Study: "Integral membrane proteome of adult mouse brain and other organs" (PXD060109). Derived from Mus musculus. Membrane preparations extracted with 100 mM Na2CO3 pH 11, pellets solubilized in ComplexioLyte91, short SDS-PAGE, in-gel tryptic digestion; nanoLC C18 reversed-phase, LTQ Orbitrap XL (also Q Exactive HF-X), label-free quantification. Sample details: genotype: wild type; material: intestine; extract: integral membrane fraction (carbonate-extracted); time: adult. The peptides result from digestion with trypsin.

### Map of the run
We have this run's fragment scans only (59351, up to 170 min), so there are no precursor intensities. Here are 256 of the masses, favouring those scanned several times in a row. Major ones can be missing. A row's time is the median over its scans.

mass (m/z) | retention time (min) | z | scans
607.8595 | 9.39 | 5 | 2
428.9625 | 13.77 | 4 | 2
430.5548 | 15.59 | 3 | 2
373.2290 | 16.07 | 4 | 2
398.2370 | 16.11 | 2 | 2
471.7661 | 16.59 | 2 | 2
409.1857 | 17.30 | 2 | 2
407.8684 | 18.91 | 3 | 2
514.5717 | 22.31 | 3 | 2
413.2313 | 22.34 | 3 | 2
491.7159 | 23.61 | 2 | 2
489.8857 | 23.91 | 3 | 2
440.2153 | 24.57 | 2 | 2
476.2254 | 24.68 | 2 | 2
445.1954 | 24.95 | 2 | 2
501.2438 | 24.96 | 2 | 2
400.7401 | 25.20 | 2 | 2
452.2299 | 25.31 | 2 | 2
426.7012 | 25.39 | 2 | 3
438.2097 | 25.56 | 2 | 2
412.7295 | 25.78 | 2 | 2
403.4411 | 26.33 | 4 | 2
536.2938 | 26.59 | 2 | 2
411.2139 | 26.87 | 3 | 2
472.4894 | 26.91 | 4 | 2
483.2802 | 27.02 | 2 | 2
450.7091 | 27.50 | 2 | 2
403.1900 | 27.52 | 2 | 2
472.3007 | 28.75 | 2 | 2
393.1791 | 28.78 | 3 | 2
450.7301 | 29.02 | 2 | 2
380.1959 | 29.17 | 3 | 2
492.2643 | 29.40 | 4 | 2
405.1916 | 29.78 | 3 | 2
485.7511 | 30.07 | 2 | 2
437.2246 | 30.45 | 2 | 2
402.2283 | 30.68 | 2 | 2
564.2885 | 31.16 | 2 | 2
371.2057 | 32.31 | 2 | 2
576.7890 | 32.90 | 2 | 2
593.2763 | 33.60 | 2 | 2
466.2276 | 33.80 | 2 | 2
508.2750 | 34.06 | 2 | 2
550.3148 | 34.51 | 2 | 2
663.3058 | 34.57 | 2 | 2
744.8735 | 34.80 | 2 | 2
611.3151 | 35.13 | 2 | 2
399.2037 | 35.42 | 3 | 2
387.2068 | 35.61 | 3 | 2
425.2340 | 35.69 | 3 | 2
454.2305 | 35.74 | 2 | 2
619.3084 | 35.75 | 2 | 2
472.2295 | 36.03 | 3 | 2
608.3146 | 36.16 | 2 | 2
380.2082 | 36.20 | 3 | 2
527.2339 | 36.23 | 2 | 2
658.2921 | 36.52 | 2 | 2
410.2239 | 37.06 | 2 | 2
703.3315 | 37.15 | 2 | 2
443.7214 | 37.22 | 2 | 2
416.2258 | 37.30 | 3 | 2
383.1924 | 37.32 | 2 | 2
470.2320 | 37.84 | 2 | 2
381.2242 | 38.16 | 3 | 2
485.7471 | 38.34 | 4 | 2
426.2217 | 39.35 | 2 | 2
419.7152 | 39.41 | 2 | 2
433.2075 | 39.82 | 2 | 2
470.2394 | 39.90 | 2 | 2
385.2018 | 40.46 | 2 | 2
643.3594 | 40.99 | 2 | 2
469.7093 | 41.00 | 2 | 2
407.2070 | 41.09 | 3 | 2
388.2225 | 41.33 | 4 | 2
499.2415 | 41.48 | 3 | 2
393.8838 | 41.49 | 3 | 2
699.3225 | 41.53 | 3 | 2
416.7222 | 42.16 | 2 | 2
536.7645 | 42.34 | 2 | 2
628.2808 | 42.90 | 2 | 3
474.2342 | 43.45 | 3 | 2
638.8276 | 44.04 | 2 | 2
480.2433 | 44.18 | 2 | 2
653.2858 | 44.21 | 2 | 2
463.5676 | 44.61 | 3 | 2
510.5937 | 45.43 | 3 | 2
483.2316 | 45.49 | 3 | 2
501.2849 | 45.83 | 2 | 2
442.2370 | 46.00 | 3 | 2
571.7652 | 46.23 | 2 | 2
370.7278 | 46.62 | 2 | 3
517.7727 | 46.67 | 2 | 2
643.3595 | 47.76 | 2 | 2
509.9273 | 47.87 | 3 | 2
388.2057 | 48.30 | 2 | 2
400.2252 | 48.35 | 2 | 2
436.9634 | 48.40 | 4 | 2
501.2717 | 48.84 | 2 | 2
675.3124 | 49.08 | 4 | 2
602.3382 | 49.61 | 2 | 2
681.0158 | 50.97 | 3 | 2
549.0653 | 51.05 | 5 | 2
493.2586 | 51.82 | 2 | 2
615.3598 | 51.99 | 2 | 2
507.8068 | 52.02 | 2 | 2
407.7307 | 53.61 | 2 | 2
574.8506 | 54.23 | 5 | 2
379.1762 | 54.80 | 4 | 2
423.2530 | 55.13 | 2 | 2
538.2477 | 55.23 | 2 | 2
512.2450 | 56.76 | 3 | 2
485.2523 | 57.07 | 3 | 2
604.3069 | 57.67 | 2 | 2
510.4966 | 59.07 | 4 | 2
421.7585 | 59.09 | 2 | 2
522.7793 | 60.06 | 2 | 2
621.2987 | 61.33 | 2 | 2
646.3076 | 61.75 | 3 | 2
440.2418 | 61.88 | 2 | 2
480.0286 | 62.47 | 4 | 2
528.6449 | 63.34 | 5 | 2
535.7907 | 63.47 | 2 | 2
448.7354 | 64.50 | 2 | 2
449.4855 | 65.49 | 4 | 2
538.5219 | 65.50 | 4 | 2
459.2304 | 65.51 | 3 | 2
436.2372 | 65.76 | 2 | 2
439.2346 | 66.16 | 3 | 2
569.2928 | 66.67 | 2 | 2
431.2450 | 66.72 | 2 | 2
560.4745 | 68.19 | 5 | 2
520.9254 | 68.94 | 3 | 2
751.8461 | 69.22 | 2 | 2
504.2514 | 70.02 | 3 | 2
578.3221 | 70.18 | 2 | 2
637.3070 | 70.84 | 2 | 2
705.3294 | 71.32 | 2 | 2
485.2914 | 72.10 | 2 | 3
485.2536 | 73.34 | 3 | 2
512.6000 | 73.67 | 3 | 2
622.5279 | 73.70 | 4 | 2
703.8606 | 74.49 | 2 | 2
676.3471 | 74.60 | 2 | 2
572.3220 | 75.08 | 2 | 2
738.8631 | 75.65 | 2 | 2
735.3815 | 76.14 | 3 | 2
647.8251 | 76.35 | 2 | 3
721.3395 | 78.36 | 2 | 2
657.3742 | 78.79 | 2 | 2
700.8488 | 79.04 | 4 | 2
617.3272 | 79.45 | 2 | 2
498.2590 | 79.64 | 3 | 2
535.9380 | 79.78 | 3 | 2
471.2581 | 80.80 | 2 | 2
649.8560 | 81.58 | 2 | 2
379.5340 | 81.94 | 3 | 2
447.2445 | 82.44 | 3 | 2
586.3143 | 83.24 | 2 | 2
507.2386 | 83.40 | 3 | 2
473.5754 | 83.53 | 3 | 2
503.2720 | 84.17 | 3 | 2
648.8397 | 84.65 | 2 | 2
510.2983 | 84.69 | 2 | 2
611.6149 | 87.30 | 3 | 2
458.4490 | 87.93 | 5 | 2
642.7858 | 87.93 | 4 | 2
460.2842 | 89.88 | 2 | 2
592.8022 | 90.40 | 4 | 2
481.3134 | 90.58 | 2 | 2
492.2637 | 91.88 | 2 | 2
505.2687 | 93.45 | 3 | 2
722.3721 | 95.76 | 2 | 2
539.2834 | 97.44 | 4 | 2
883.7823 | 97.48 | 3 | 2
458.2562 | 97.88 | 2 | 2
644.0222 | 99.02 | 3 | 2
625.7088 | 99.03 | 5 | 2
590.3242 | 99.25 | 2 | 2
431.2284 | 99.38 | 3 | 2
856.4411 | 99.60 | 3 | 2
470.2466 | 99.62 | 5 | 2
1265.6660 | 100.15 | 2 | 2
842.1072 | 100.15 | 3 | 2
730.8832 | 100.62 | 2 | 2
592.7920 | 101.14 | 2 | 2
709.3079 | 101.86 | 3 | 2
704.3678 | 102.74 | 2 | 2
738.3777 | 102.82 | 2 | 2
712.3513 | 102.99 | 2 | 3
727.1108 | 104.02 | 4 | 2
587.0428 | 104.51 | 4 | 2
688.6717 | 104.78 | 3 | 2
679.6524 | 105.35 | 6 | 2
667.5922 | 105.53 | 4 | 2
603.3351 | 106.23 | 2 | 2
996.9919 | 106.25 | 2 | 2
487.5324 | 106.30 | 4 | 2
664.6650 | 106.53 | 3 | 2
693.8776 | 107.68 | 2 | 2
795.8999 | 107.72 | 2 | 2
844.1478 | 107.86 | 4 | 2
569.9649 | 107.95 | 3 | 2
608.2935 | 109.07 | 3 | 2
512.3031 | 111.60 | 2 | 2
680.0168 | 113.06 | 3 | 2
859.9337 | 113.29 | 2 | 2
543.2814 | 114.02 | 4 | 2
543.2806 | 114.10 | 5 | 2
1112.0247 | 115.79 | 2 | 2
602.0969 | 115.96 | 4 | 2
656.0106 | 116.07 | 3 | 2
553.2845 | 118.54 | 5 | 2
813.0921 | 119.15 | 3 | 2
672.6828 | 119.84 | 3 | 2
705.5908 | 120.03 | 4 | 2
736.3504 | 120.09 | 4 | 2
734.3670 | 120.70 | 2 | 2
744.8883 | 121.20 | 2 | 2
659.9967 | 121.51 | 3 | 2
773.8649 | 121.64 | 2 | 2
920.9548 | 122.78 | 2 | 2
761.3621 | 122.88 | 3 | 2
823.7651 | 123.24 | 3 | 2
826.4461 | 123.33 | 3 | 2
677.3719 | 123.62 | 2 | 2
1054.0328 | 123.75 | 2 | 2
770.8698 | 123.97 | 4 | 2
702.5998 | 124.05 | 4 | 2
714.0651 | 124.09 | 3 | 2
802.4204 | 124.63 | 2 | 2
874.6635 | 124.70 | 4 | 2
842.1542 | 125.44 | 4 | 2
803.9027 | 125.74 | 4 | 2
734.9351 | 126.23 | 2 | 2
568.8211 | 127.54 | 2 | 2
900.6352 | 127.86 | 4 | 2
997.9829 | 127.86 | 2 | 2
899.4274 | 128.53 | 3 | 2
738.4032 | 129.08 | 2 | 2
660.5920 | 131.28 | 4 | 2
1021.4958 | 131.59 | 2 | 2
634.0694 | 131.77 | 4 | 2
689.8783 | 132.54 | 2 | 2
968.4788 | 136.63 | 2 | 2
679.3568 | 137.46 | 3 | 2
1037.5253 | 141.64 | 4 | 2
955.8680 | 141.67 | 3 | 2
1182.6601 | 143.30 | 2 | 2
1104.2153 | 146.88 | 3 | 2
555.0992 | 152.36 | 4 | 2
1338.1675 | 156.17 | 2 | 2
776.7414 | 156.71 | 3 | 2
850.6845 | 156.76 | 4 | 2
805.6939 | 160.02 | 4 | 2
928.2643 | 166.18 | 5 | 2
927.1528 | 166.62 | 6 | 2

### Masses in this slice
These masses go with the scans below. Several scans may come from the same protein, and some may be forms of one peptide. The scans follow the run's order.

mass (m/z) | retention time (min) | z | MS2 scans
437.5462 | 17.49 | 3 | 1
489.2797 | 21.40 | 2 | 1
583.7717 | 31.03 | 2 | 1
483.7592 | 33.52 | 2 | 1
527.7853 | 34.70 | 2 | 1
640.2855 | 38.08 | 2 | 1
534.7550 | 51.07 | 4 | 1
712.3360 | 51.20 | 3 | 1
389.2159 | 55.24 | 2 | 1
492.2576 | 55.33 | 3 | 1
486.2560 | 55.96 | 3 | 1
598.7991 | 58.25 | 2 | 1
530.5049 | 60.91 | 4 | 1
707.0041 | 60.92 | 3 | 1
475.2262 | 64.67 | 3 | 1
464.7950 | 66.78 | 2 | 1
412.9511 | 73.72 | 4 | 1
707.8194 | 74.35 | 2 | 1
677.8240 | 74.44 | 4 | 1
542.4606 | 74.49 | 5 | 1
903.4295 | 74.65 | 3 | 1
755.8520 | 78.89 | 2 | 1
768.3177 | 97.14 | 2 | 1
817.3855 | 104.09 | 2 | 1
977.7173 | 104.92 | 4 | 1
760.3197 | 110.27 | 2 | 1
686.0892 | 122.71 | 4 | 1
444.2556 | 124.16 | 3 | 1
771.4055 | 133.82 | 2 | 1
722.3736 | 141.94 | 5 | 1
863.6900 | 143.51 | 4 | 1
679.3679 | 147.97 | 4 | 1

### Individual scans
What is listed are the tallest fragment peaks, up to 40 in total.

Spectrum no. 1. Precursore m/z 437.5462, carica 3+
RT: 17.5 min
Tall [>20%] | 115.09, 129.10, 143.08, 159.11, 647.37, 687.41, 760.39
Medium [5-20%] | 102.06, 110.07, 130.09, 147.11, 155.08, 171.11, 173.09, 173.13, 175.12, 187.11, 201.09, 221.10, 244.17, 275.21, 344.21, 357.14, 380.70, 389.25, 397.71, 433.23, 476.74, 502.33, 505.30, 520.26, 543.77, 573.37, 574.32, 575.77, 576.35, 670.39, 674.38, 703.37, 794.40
Best candidate: AAESSAM(+15.99)AATEKK (very strong, 99%)
Peak labels: 102.06 (E immonium), 115.09 (a2), 129.10 (y1-H2O), 130.09 (y1-NH3), 143.08 (b2), 147.11 (y1), 275.21 (y2), 397.71 (y7^2+), 433.23 (y8^2+), 476.74 (y9^2+), 505.30 (y4), 520.26 (y10^2+), 575.77 (y11-H2O^2+), 647.37 (y6), 794.40 (y7)

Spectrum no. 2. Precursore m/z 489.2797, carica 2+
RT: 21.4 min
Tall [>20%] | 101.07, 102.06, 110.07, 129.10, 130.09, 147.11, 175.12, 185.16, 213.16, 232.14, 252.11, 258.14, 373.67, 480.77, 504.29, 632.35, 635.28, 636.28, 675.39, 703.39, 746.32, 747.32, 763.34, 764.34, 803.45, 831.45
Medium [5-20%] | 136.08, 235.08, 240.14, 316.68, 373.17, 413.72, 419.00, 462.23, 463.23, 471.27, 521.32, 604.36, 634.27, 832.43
Best candidate: RLYAQAQK (very strong, 99%)
Peak labels: 101.07 (Q immonium), 129.10 (y1-H2O), 130.09 (y1-NH3), 136.08 (Y immonium), 147.11 (y1), 258.14 (y2-NH3), 316.68 (b5^2+), 480.77 (precursor-NH3^2+), 504.29 (b4), 632.35 (b5), 675.39 (a6), 703.39 (b6), 803.45 (a7), 831.45 (b7)

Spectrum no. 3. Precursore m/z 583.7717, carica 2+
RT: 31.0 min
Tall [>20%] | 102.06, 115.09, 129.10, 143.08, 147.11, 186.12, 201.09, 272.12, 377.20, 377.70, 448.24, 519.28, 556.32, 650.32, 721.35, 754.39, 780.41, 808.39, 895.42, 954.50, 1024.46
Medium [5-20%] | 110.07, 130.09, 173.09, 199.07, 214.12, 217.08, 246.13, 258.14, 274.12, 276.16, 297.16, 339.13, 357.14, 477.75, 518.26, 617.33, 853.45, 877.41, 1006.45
Relative to scan 1, this peptide measures about 144.09 Da lighter. The peaks in common include that scan's b2 and y1. Moved by the same mass: scan 1's y7 to 650.32 (y6 here).
Best candidate: AAESSAMAATEK (very strong, 99%)
Peak labels: 102.06 (E immonium), 115.09 (a2), 129.10 (y1-H2O), 130.09 (y1-NH3), 143.08 (b2), 147.11 (y1), 173.09 (AT internal), 199.07 (ES-H2O internal), 201.09 (AE internal), 217.08 (ES internal), 258.14 (y2-H2O), 272.12 (b3), 274.12 (AMA internal), 276.16 (y2), 377.20 (y3), 448.24 (y4), 519.28 (y5), 650.32 (y6), 721.35 (y7), 808.39 (y8), 877.41 (y9-H2O), 895.42 (y9), 1006.45 (y10-H2O), 1024.46 (y10)
Probable second peptide in the scan: NVTVHVQGGEK, charge 2, m/z 584.31; its peaks: 214.12 (b2), 518.26 (y5), 617.33 (y6), 754.39 (y7), 853.45 (y8), 954.50 (y9)

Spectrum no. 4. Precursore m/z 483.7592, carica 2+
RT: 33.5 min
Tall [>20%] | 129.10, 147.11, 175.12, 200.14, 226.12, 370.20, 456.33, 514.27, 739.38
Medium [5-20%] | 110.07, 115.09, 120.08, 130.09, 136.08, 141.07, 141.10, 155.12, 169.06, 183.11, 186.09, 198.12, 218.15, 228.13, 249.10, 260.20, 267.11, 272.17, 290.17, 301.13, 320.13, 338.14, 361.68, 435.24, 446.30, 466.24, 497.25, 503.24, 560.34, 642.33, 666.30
Best candidate: NLPQPNQR (moderate, 75%)
Peak labels: 175.12 (y1), 198.12 (PQ-CO internal), 200.14 (a2), 226.12 (PQ internal), 228.13 (b2), 361.68 (y6-NH3^2+), 370.20 (y6^2+), 497.25 (y4-NH3), 514.27 (y4), 642.33 (y5), 739.38 (y6)

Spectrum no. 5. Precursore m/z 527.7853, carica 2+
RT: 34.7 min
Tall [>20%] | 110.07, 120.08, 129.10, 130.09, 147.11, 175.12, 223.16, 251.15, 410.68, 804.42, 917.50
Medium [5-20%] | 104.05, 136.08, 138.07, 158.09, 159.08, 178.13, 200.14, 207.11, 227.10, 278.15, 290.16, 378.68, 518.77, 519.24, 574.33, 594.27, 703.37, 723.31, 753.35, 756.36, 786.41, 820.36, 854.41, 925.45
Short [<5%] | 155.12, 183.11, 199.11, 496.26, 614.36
Best candidate: HITESGLAAR (very strong, 99%)
Peak labels: 110.07 (H immonium), 158.09 (y1-NH3), 175.12 (y1), 223.16 (a2), 251.15 (b2), 574.33 (y6), 703.37 (y7), 786.41 (y8-H2O), 804.42 (y8), 917.50 (y9)

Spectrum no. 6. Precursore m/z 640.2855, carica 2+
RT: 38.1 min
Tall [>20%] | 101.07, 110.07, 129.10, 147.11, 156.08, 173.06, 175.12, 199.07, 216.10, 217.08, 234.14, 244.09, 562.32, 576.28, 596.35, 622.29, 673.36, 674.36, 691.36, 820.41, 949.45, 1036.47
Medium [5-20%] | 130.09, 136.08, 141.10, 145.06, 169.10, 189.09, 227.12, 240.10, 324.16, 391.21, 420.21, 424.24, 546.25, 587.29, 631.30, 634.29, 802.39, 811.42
Best candidate: DGASEEETNLSK (very strong, 99%)
Peak labels: 129.10 (y1-H2O), 130.09 (y1-NH3), 145.06 (a2), 147.11 (y1), 173.06 (b2), 189.09 (SE-CO internal), 199.07 (SE-H2O internal), 216.10 (a3), 217.08 (SE internal), 234.14 (y2), 244.09 (b3), 562.32 (y5), 673.36 (y6-H2O), 691.36 (y6), 802.39 (y7-H2O), 820.41 (y7), 949.45 (y8), 1036.47 (y9)

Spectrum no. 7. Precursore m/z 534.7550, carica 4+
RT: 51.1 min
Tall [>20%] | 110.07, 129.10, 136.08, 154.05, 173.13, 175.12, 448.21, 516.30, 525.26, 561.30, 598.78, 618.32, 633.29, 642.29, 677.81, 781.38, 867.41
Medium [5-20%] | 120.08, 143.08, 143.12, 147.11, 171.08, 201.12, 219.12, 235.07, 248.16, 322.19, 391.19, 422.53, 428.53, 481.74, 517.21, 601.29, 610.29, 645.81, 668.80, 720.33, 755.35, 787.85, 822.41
Best candidate: SM(+15.99)SELRPQHNSAYGLGTDR selected as M+1 (very strong, 99%)
Peak labels: 110.07 (H immonium), 136.08 (Y immonium), 171.08 (b2-CH4SO), 175.12 (y1), 235.07 (b2), 391.19 (y3), 428.53 (b11^3+), 448.21 (y4), 561.30 (y5), 598.78 (b10^2+), 601.29 (y6-NH3), 618.32 (y6), 633.29 (b11-H2O^2+), 642.29 (b11^2+), 668.80 (b12-H2O^2+), 677.81 (b12^2+), 720.33 (b6), 781.38 (y7), 787.85 (b14^2+)

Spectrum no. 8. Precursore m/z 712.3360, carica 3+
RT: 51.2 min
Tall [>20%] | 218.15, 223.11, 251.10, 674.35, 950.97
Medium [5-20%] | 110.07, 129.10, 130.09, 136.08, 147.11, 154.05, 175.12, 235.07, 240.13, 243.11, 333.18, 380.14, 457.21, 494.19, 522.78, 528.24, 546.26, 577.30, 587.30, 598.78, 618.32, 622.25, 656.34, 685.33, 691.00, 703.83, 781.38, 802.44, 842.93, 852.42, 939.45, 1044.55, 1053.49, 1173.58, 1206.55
Best candidate: SM(+15.99)SELRPQHNSAYGLGTDR (strong, 90%)
Peak labels: 110.07 (H immonium), 136.08 (Y immonium), 175.12 (y1), 235.07 (b2), 598.78 (b10^2+), 618.32 (y6), 656.34 (b6-CH4SO), 691.00 (precursor-CH4SO^3+), 781.38 (y7), 842.93 (y15^2+), 852.42 (y8), 939.45 (y9), 950.97 (y17^2+), 1053.49 (y10)
Probable second peptide in the scan: SYENQKPPFDAK, charge 2, m/z 712.35; its peaks: 147.11 (y1), 218.15 (y2), 251.10 (b2), 333.18 (y3), 380.14 (b3), 494.19 (b4), 577.30 (y5), 622.25 (b5), 674.35 (y6), 802.44 (y7), 1044.55 (y9), 1206.55 (b10)

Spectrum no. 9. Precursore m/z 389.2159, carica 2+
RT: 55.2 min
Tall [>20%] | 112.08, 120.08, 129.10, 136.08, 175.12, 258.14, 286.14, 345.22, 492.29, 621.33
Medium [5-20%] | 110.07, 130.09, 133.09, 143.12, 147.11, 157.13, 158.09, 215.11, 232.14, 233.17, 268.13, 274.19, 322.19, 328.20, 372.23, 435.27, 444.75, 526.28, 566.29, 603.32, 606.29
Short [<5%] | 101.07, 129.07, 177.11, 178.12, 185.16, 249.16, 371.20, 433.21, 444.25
Best candidate: GIDFIGR (weak, 60%)
Peak labels: 120.08 (F immonium), 143.12 (a2), 158.09 (y1-NH3), 175.12 (y1), 215.11 (y2-NH3), 232.14 (y2), 258.14 (a3), 268.13 (b3-H2O), 286.14 (b3), 328.20 (y3-NH3), 345.22 (y3), 433.21 (b4), 492.29 (y4)

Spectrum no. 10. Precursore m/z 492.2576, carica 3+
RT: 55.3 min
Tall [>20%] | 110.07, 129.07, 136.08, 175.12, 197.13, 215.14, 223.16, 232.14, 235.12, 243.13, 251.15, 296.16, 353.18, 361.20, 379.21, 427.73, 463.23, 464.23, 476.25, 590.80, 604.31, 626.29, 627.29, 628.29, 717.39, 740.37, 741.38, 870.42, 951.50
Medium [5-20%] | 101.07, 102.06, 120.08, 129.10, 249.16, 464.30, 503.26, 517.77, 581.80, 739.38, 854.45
Best candidate: none found

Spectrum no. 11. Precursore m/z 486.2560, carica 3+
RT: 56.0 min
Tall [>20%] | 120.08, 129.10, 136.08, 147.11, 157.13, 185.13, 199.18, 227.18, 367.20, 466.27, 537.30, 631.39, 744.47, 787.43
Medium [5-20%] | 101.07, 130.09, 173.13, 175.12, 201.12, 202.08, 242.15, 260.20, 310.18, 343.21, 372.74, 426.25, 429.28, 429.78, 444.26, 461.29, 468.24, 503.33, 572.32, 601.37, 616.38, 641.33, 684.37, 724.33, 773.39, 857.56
Best candidate: SRVTQSNFAVGYK (very strong, 99%)
Peak labels: 101.07 (Q immonium), 120.08 (F immonium), 129.10 (y1-H2O), 130.09 (y1-NH3), 136.08 (Y immonium), 147.11 (y1), 310.18 (y2), 343.21 (b3), 367.20 (y3), 426.25 (b4-H2O), 444.26 (b4), 466.27 (y4), 537.30 (y5), 572.32 (b5), 641.33 (b6-H2O), 684.37 (y6), 773.39 (b7)

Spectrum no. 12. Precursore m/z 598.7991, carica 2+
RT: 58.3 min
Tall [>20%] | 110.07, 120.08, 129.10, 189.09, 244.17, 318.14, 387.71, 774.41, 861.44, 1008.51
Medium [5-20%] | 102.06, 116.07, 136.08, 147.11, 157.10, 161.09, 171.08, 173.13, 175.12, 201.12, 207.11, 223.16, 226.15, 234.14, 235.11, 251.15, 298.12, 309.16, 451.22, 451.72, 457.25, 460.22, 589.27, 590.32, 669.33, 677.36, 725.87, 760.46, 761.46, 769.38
Best candidate: TSFSPSSQLSR (very strong, 99%)
Peak labels: 120.08 (F immonium), 161.09 (a2), 171.08 (b2-H2O), 173.13 (LS-CO internal), 175.12 (y1), 189.09 (b2), 201.12 (LS internal), 207.11 (SF-CO internal), 235.11 (SF internal), 318.14 (b3-H2O), 387.71 (y7^2+), 590.32 (y5), 677.36 (y6), 774.41 (y7), 861.44 (y8), 1008.51 (y9)

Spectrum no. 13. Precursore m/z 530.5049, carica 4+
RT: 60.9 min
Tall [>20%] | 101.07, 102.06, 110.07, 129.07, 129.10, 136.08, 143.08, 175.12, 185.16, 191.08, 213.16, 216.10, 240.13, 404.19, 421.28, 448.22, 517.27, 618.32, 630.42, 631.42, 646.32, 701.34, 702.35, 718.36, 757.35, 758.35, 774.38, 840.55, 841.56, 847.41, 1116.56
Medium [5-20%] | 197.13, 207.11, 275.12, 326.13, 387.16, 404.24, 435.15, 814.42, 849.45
Best candidate: SMSELRPQHNSAYGLGTDR (weak, 60%)
Peak labels: 101.07 (Q immonium), 102.06 (E immonium), 110.07 (H immonium), 136.08 (Y immonium), 175.12 (y1), 191.08 (a2), 216.10 (y4-NH3^2+), 435.15 (b4), 448.22 (y4), 618.32 (y6)

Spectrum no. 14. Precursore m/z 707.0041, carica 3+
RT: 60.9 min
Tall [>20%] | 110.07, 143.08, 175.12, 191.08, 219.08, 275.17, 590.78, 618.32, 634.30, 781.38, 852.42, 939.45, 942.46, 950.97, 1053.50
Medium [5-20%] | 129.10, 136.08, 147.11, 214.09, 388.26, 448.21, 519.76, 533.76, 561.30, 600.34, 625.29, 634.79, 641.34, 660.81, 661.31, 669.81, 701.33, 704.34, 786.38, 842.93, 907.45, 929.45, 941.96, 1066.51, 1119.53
Relative to scan 8, this peptide measures about 16.00 Da lighter. Shared peaks include scan 8's y1, y6, y7, y8, y9, y10, y15^2+ and y17^2+. Shifted by that mass, divided by the ion's charge: that scan's b2 to 219.08, b10^2+ to 590.78.
Best candidate: SMSELRPQHNSAYGLGTDR (very strong, 99%)
Peak labels: 110.07 (H immonium), 136.08 (Y immonium), 175.12 (y1), 191.08 (a2), 219.08 (b2), 448.21 (y4), 533.76 (b9^2+), 561.30 (y5), 590.78 (b10^2+), 618.32 (y6), 625.29 (b11-H2O^2+), 634.30 (b11^2+), 660.81 (b12-H2O^2+), 661.31 (b12-NH3^2+), 669.81 (b12^2+), 701.33 (precursor-NH3^3+), 704.34 (b6), 781.38 (y7), 786.38 (y14^2+), 842.93 (y15^2+), 852.42 (y8), 907.45 (y16^2+), 929.45 (b8), 939.45 (y9), 941.96 (y17-H2O^2+), 942.46 (y17-NH3^2+), 950.97 (y17^2+), 1053.50 (y10), 1066.51 (b9)

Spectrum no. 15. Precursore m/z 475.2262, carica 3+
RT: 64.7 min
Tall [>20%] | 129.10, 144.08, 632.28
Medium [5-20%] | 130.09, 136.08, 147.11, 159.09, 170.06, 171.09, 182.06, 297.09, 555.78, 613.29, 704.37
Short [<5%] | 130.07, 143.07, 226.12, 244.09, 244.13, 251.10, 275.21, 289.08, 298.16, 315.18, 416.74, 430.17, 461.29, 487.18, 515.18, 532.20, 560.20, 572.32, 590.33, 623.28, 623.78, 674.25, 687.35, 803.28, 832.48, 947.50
Best candidate: unidentified

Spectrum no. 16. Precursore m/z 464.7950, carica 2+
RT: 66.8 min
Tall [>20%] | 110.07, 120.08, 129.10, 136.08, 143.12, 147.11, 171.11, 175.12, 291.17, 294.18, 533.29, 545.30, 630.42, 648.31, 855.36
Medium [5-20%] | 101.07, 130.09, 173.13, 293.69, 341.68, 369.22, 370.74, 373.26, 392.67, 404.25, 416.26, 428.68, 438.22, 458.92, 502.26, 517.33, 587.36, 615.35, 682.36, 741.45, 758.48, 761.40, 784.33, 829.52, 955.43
Best candidate: VAQLLIGSK (very strong, 99%)
Peak labels: 101.07 (Q immonium), 129.10 (y1-H2O), 130.09 (y1-NH3), 143.12 (a2), 147.11 (y1), 171.11 (b2), 291.17 (y3), 370.74 (y7-H2O^2+), 404.25 (y4), 517.33 (y5), 630.42 (y6), 741.45 (y7-NH3), 758.48 (y7), 829.52 (y8)

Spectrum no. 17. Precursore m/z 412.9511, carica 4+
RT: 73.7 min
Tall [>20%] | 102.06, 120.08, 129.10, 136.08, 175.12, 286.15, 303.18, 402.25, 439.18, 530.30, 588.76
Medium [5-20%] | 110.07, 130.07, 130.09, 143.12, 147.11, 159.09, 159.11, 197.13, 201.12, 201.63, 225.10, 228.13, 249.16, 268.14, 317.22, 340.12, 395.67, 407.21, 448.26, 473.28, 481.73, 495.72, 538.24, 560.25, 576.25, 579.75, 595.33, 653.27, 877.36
Best candidate: SHDVHWDIEGAVQR (very strong, 99%)
Peak labels: 102.06 (E immonium), 110.07 (H immonium), 159.09 (W immonium), 175.12 (y1), 201.63 (y3^2+), 225.10 (b2), 228.13 (VQ internal), 286.15 (y2-NH3), 303.18 (y2), 340.12 (b3), 402.25 (y3), 439.18 (b7^2+), 473.28 (y4), 495.72 (b8^2+), 530.30 (y5), 538.24 (DVHW internal), 560.25 (b9^2+), 576.25 (b5), 579.75 (b10-H2O^2+), 588.76 (b10^2+), 877.36 (b7)

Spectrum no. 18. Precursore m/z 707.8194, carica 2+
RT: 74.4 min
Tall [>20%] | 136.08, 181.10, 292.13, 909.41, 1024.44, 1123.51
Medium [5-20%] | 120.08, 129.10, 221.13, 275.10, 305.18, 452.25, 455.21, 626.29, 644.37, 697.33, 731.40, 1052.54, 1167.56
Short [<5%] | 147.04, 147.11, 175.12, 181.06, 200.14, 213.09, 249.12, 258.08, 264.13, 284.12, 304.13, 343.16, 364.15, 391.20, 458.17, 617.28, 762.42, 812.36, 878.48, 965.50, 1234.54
Best candidate: YQVDPDAC(+71.04)FSAK (moderate, 75%)
Peak labels: 120.08 (F immonium), 129.10 (y1-H2O), 136.08 (Y immonium), 147.11 (y1), 200.14 (y2-H2O), 213.09 (DP internal), 264.13 (a2), 275.10 (b2-NH3), 284.12 (PDA internal), 292.13 (b2), 305.18 (y3), 343.16 (QVD internal), 391.20 (b3), 452.25 (y4), 455.21 (y8^2+), 458.17 (PDAC(+71.04) internal), 617.28 (y11-H2O^2+), 626.29 (y5), 697.33 (y6), 812.36 (y7), 909.41 (y8), 1024.44 (y9), 1123.51 (y10), 1234.54 (y11-NH3)

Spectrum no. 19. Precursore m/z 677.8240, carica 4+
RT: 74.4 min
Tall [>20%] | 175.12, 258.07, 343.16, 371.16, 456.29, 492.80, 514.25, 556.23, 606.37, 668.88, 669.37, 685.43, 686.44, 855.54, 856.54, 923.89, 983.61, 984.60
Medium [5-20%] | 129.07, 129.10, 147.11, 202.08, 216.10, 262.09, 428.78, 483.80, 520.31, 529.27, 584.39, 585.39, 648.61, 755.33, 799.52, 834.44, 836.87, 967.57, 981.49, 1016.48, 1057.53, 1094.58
Best candidate: TNSNFIAQEHKEDHPYNYPYLK (weak, 60%)
Peak labels: 129.10 (y1-H2O), 147.11 (y1), 216.10 (b2), 520.31 (y4), 529.27 (y8^2+), 1016.48 (y16^2+), 1057.53 (y8)

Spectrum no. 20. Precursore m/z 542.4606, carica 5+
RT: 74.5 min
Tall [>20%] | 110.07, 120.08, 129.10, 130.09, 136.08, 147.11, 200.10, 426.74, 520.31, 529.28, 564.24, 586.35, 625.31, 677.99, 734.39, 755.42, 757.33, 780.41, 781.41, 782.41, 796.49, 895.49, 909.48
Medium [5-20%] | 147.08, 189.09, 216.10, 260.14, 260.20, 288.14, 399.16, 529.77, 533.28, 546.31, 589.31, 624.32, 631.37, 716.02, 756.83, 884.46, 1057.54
Best candidate: TNSNFIAQEHKEDHPYNYPYLK (strong, 90%)
Peak labels: 110.07 (H immonium), 120.08 (F immonium), 129.10 (y1-H2O), 130.09 (y1-NH3), 136.08 (Y immonium), 147.11 (y1), 216.10 (b2), 260.20 (y2), 399.16 (b4-H2O), 520.31 (y4), 529.28 (y8^2+), 564.24 (b5), 677.99 (y16^3+), 1057.54 (y8)

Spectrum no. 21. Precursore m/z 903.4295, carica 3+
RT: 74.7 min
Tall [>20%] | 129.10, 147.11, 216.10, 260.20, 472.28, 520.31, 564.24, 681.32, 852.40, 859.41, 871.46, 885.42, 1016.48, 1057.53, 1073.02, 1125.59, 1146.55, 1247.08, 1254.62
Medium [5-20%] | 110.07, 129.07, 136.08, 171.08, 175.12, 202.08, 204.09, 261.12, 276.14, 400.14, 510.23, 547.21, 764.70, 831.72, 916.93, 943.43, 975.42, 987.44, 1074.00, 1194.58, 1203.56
The same neutral mass as scan 20, in a different charge state and at about the same time. Recurring here: that scan's b2, b5, y1, y2, y4 and y8.
Best candidate: TNSNFIAQEHKEDHPYNYPYLK (very strong, 99%)
Peak labels: 110.07 (H immonium), 129.10 (y1-H2O), 136.08 (Y immonium), 147.11 (y1), 202.08 (NS internal), 216.10 (b2), 260.20 (y2), 261.12 (PY internal), 400.14 (b4-NH3), 510.23 (HKED internal), 520.31 (y4), 547.21 (b5-NH3), 564.24 (b5), 831.72 (y20^3+), 852.40 (y13^2+), 916.93 (y14^2+), 987.44 (b9-H2O), 1016.48 (y16^2+), 1057.53 (y8), 1073.02 (y17^2+), 1146.55 (y18^2+), 1194.58 (y9), 1203.56 (y19^2+), 1247.08 (y20^2+)

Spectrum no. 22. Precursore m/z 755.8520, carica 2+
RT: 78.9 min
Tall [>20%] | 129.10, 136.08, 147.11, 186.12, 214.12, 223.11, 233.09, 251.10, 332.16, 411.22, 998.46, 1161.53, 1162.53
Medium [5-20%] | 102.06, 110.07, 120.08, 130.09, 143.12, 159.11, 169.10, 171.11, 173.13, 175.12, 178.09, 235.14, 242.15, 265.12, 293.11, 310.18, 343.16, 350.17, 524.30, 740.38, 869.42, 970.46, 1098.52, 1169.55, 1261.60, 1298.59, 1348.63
Best candidate: YSVYEESEITYK (very strong, 99%)
Peak labels: 102.06 (E immonium), 129.10 (y1-H2O), 130.09 (y1-NH3), 136.08 (Y immonium), 147.11 (y1), 223.11 (a2), 233.09 (b2-H2O), 251.10 (b2), 265.12 (TY internal), 293.11 (YE internal), 310.18 (y2), 332.16 (b3-H2O), 350.17 (b3), 411.22 (y3), 524.30 (y4), 740.38 (y6), 869.42 (y7), 998.46 (y8), 1161.53 (y9)

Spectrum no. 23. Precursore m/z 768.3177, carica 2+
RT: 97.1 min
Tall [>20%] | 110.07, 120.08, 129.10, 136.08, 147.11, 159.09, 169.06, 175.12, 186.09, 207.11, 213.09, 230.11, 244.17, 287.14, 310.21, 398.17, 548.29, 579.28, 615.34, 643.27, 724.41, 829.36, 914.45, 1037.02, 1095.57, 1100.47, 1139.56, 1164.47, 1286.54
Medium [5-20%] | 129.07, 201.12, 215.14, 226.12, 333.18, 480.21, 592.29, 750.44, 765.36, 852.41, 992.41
Best candidate: GQWGDYWYM(+15.99)GEK (very strong, 99%)
Peak labels: 129.10 (y1-H2O), 136.08 (Y immonium), 147.11 (y1), 159.09 (W immonium), 169.06 (b2-NH3), 186.09 (b2), 333.18 (y3), 480.21 (y4), 579.28 (y5-CH4SO), 643.27 (y5), 765.36 (y6-CH4SO), 829.36 (y6), 992.41 (y7), 1100.47 (y9-CH4SO), 1164.47 (y9), 1286.54 (y10-CH4SO)

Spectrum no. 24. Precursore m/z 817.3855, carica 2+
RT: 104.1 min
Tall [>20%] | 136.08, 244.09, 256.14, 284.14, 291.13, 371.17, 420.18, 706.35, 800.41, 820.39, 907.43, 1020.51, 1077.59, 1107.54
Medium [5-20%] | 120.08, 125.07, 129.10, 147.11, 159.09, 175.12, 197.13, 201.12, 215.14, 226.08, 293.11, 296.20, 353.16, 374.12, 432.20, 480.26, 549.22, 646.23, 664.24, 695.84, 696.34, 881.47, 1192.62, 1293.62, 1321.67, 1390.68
Best candidate: ENPWSLSNPEAFSR (very strong, 99%)
Peak labels: 120.08 (F immonium), 159.09 (W immonium), 175.12 (y1), 201.12 (SL internal), 226.08 (b2-H2O), 244.09 (b2), 256.14 (PW-CO internal), 284.14 (PW internal), 353.16 (PWS-H2O internal), 371.17 (PWS internal), 480.26 (y4), 695.84 (y12^2+), 696.34 (y12^2+ 13C), 706.35 (y6), 820.39 (y7), 907.43 (y8), 1020.51 (y9), 1107.54 (y10), 1293.62 (y11), 1390.68 (y12)

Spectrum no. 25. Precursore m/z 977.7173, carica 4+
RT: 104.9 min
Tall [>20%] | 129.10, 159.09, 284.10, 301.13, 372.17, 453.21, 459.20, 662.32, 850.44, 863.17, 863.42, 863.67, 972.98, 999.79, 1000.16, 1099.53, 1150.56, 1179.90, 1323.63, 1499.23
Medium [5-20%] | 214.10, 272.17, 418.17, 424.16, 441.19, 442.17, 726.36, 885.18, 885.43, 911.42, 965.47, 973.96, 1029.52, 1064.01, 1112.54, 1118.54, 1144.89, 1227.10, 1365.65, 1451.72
Best candidate: WNASPGPSNPAVNYGNSHLSATYAKPNFDFSTSGVPR (strong, 90%)
Peak labels: 159.09 (W immonium), 272.17 (y2), 284.10 (b2-NH3), 301.13 (b2), 372.17 (b3), 441.19 (b4-H2O), 442.17 (b4-NH3), 453.21 (PGPSN internal), 459.20 (b4), 662.32 (y12^2+), 726.36 (y13^2+), 850.44 (y8), 885.43 (y16-NH3^2+), 965.47 (y9), 972.98 (y18^2+), 1029.52 (y19^2+), 1112.54 (y10), 1150.56 (y33^3+), 1227.10 (y23^2+), 1323.63 (y12), 1365.65 (y25^2+), 1451.72 (y13), 1499.23 (y28^2+)

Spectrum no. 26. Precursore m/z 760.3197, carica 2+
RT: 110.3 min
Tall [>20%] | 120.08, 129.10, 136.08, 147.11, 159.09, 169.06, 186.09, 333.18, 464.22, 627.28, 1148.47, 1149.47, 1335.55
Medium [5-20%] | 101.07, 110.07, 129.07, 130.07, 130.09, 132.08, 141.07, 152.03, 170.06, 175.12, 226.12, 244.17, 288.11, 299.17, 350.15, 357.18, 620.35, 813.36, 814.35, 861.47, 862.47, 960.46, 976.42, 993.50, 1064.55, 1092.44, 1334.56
Against scan 23, this peptide measures about 16.00 Da lighter. Recurring here: scan 23's b2, y1 and y3. Moved by the same mass: scan 23's y4 to 464.22, y5 to 627.28, y6 to 813.36, y7 to 976.42, y9 to 1148.47.
Best candidate: GQWGDYWYMGEK (very strong, 99%)
Peak labels: 101.07 (Q immonium), 129.10 (y1-H2O), 130.09 (y1-NH3), 136.08 (Y immonium), 147.11 (y1), 159.09 (W immonium), 169.06 (b2-NH3), 186.09 (b2), 333.18 (y3), 350.15 (YW internal), 464.22 (y4), 627.28 (y5), 813.36 (y6), 976.42 (y7), 1148.47 (y9), 1149.47 (y9 13C)

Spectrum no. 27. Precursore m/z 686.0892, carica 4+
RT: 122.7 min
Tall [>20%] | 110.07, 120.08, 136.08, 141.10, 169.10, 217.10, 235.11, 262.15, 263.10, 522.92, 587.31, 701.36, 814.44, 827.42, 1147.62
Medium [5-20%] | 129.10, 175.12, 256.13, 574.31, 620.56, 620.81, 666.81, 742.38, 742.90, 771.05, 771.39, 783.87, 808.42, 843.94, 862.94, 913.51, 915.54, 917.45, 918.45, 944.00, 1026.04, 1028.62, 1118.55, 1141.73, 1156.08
Best candidate: FDPASSSYSLAMHSLPHVINPVESR (very strong, 99%)
Peak labels: 110.07 (H immonium), 120.08 (F immonium), 136.08 (Y immonium), 141.10 (PA-CO internal), 169.10 (PA internal), 175.12 (y1), 235.11 (a2), 256.13 (PAS internal), 262.15 (y2), 263.10 (b2), 574.31 (y10^2+), 587.31 (y5), 620.56 (y23^4+), 620.81 (y23^4+ 13C), 701.36 (y6), 742.90 (y13^2+), 771.05 (y21^3+), 771.39 (y21^3+ 13C), 808.42 (y14^2+), 814.44 (y7), 843.94 (y15^2+), 913.51 (y8), 944.00 (y17^2+), 1147.62 (y10), 1156.08 (y21^2+)

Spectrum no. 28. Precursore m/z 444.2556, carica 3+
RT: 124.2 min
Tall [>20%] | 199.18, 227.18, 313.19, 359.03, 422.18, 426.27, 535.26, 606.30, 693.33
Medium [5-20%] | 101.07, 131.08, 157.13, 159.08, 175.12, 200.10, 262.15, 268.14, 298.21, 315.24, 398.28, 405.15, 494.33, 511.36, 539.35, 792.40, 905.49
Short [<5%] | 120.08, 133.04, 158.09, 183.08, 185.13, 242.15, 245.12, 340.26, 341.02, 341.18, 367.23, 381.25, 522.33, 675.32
Best candidate: LLAQLVSALC(+57.02)SR (very strong, 99%)
Peak labels: 101.07 (Q immonium), 131.08 (SA-CO internal), 133.04 (C(cam) immonium), 157.13 (LA-CO internal), 158.09 (y1-NH3), 159.08 (SA internal), 175.12 (y1), 185.13 (LA internal), 199.18 (a2), 200.10 (AQ internal), 227.18 (b2), 242.15 (QL internal), 245.12 (y2-NH3), 262.15 (y2), 268.14 (y4^2+), 298.21 (b3), 313.19 (LAQ internal), 398.28 (a4), 405.15 (y3-NH3), 422.18 (y3), 426.27 (b4), 511.36 (a5), 522.33 (b5-NH3), 535.26 (y4), 539.35 (b5), 606.30 (y5), 675.32 (y6-H2O), 693.33 (y6), 792.40 (y7), 905.49 (y8)

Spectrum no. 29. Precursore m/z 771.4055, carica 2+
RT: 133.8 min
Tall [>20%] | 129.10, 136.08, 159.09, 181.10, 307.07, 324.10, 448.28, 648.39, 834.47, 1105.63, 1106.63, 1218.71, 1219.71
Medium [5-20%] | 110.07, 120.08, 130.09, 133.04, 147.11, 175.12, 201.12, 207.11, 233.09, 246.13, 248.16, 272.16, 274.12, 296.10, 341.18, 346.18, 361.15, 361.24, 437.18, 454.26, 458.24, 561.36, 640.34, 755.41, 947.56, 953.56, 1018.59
Best candidate: YC(+57.02)ISALWSLSLTK (very strong, 99%)
Peak labels: 129.10 (y1-H2O), 130.09 (y1-NH3), 133.04 (C(cam) immonium), 136.08 (Y immonium), 147.11 (y1), 159.09 (W immonium), 201.12 (IS internal), 246.13 (C(+57.02)I-CO internal), 248.16 (y2), 272.16 (ISA internal), 274.12 (C(+57.02)I internal), 296.10 (a2), 324.10 (b2), 361.15 (C(+57.02)IS internal), 361.24 (y3), 437.18 (b3), 448.28 (y4), 458.24 (SALW internal), 561.36 (y5), 648.39 (y6), 834.47 (y7), 947.56 (y8), 1018.59 (y9), 1105.63 (y10), 1106.63 (y10 13C), 1218.71 (y11), 1219.71 (y11 13C)

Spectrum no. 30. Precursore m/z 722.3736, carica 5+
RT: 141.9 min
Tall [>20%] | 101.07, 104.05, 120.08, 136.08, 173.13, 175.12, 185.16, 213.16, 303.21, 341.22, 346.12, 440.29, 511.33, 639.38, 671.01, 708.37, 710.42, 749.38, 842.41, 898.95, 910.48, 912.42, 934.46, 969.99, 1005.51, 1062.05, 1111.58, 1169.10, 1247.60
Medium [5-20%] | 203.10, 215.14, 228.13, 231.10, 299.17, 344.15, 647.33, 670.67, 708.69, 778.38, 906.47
Best candidate: IVQVAQAMSLTEDVLAAALADHLPEDKWSSDKR (very strong, 99%)
Peak labels: 101.07 (Q immonium), 104.05 (M immonium), 175.12 (y1), 185.16 (a2), 203.10 (TE-CO internal), 213.16 (b2), 215.14 (LT internal), 228.13 (VQ internal), 231.10 (TE internal), 299.17 (QVA internal), 303.21 (y2), 341.22 (b3), 344.15 (EDV internal), 346.12 (TED internal), 440.29 (b4), 511.33 (b5), 639.38 (b6), 670.67 (y18^3+), 671.01 (y18^3+ 13C), 708.37 (y19^3+), 710.42 (b7), 749.38 (y12^2+), 778.38 (y6), 842.41 (y14^2+), 898.95 (y15^2+), 906.47 (y7), 910.48 (b9-H2O), 934.46 (y16^2+), 969.99 (y17^2+), 1005.51 (y18^2+), 1062.05 (y19^2+), 1111.58 (y20^2+), 1169.10 (y21^2+), 1247.60 (y10)

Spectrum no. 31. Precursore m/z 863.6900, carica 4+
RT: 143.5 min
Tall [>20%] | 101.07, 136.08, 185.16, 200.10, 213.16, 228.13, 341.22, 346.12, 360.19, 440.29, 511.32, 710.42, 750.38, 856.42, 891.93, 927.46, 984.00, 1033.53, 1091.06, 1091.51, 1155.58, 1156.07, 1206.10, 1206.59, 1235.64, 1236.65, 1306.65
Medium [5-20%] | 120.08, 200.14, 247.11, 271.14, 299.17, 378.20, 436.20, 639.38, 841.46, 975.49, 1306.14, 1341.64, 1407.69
Compared with scan 30, the neutral mass is about 156.10 Da lighter. Shared peaks include scan 30's b2, b3, b4, b5, b6 and b7. Shifted by that mass, divided by the ion's charge: scan 30's y7 to 750.38 (y6 here), y10 to 1091.51 (y9 here), y16^2+ to 856.42 (y15^2+ here), y17^2+ to 891.93 (y16^2+ here), y18^2+ to 927.46 (y17^2+ here).
Best candidate: IVQVAQAMSLTEDVLAAALADHLPEDKWSSDK (very strong, 99%)
Peak labels: 101.07 (Q immonium), 185.16 (a2), 200.10 (AQ internal), 200.14 (VQ-CO internal), 213.16 (b2), 228.13 (VQ internal), 271.14 (AQA internal), 299.17 (QVA internal), 341.22 (b3), 346.12 (TED internal), 436.20 (y4), 440.29 (b4), 511.32 (b5), 639.38 (b6), 710.42 (b7), 750.38 (y6), 841.46 (b8), 856.42 (y15^2+), 891.93 (y16^2+), 927.46 (y17^2+), 975.49 (y18-NH3^2+), 984.00 (y18^2+), 1033.53 (y19^2+), 1091.51 (y9), 1155.58 (y21^2+), 1206.10 (y22^2+), 1206.59 (y22^2+ 13C), 1306.14 (y24^2+), 1306.65 (y24^2+ 13C), 1341.64 (y11)

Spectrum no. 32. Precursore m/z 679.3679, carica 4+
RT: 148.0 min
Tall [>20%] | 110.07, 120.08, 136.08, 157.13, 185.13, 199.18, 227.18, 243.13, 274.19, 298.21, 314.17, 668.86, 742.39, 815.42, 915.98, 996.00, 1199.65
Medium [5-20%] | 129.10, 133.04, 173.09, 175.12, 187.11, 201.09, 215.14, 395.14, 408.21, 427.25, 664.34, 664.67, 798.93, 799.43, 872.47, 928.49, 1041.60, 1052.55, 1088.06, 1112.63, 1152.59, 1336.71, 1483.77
Best candidate: AIIIEAIC(+57.02)SFIFHSALLHFQEVR (very strong, 99%)
Peak labels: 110.07 (H immonium), 120.08 (F immonium), 133.04 (C(cam) immonium), 157.13 (a2), 173.09 (EA-CO internal), 175.12 (y1), 185.13 (b2), 199.18 (II-CO internal), 201.09 (EA internal), 215.14 (IE-CO internal), 227.18 (II internal), 243.13 (IE internal), 274.19 (y2), 298.21 (b3), 314.17 (IEA internal), 395.14 (C(+57.02)SF internal), 408.21 (y6^2+), 427.25 (IIEA internal), 664.34 (y16^3+), 664.67 (y16^3+ 13C), 668.86 (y11^2+), 742.39 (y12^2+), 798.93 (y13^2+), 799.43 (y13^2+ 13C), 815.42 (y6), 872.47 (y14^2+), 915.98 (y15^2+), 928.49 (y7), 996.00 (y16^2+), 1052.55 (y17^2+), 1088.06 (y18^2+), 1112.63 (y9), 1152.59 (y19^2+), 1199.65 (y10), 1336.71 (y11), 1483.77 (y12)

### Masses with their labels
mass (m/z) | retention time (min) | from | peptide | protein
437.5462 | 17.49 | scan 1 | AAESSAM(+15.99)AATEKK | Ndufa7
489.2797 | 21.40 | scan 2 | RLYAQAQK | Tjp3
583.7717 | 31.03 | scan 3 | AAESSAMAATEK | Ndufa7
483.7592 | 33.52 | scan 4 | NLPQPNQR (uncertain) | RIKEN cDNA 2010106E10 gene (Q9D3Q9), if the peptide is right
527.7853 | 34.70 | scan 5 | HITESGLAAR | Tjp3
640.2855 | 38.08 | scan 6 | DGASEEETNLSK | Ces1d
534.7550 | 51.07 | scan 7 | SM(+15.99)SELRPQHNSAYGLGTDR selected as M+1 | RIKEN cDNA 2010106E10 gene (Q9D3Q9)
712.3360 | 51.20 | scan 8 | SM(+15.99)SELRPQHNSAYGLGTDR | RIKEN cDNA 2010106E10 gene (Q9D3Q9)
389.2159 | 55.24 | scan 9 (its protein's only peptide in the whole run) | GIDFIGR (uncertain) | Pdpr, if the peptide is right (rests on one peptide)
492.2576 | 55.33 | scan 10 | unknown | -
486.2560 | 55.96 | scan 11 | SRVTQSNFAVGYK | Vdac1
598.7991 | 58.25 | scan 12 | TSFSPSSQLSR | RIKEN cDNA 2010106E10 gene (Q9D3Q9)
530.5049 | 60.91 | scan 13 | SMSELRPQHNSAYGLGTDR (uncertain) | RIKEN cDNA 2010106E10 gene (Q9D3Q9), if the peptide is right
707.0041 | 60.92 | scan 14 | SMSELRPQHNSAYGLGTDR | RIKEN cDNA 2010106E10 gene (Q9D3Q9)
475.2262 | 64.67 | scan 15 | unknown | -
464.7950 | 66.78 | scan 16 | VAQLLIGSK | Gsdmd
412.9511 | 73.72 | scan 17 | SHDVHWDIEGAVQR | Pigs
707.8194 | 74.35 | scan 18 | YQVDPDAC(+71.04)FSAK (uncertain) | Vdac1, if the peptide is right
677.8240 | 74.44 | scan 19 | TNSNFIAQEHKEDHPYNYPYLK (uncertain) | RIKEN cDNA 2010106E10 gene (Q9D3Q9), if the peptide is right
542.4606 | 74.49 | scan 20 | TNSNFIAQEHKEDHPYNYPYLK | RIKEN cDNA 2010106E10 gene (Q9D3Q9)
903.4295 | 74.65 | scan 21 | TNSNFIAQEHKEDHPYNYPYLK | RIKEN cDNA 2010106E10 gene (Q9D3Q9)
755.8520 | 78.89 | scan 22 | YSVYEESEITYK | RIKEN cDNA 2010106E10 gene (Q9D3Q9)
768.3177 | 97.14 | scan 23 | GQWGDYWYM(+15.99)GEK | RIKEN cDNA 2010106E10 gene (Q9D3Q9)
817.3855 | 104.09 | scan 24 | ENPWSLSNPEAFSR | RIKEN cDNA 2010106E10 gene (Q9D3Q9)
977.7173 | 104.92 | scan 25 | WNASPGPSNPAVNYGNSHLSATYAKPNFDFSTSGVPR | RIKEN cDNA 2010106E10 gene (Q9D3Q9)
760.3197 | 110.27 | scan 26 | GQWGDYWYMGEK | RIKEN cDNA 2010106E10 gene (Q9D3Q9)
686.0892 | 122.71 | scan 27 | FDPASSSYSLAMHSLPHVINPVESR | Pigs
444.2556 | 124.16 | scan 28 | LLAQLVSALC(+57.02)SR | Aqp11
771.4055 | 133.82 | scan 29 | YC(+57.02)ISALWSLSLTK | Aqp11
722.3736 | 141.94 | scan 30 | IVQVAQAMSLTEDVLAAALADHLPEDKWSSDKR | Pigs
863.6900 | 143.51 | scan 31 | IVQVAQAMSLTEDVLAAALADHLPEDKWSSDK | Pigs
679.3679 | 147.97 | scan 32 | AIIIEAIC(+57.02)SFIFHSALLHFQEVR | Aqp11

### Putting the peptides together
- Scans 1 and 3: 2 peptides of NADH dehydrogenase [ubiquinone] 1 alpha subcomplex subunit 7 (Ndufa7, Q9Z1P6). These scans cover residues 81-93 of its 113 residues.
- Scans 2 and 5: 2 peptides of Tight junction protein ZO-3 (Tjp3, Q9QXY1). These scans cover residues 210-219 and 716-723 of its 905 residues.
- Scans 7, 8, 12, 14, 20, 21, 22, 23, 24, 25 and 26: 7 peptides of RIKEN cDNA 2010106E10 gene (2010106E10Rik, Q9D3Q9). These scans cover residues 66-77, 128-146, 155-238 and 248-259 of its 269 residues. Scans 4, 13 and 19 may belong here too.
- Scans 17, 27, 30 and 31: 4 peptides of GPI-anchor transamidase component PIGS (Pigs, Q6PD26). These scans cover residues 186-218, 240-253 and 286-310 of its 555 residues.
- Scans 28, 29 and 32: 3 peptides of Aquaporin-11 (Aqp11, Q8BHH1). These scans cover residues 121-145 and 166-188 of its 271 residues.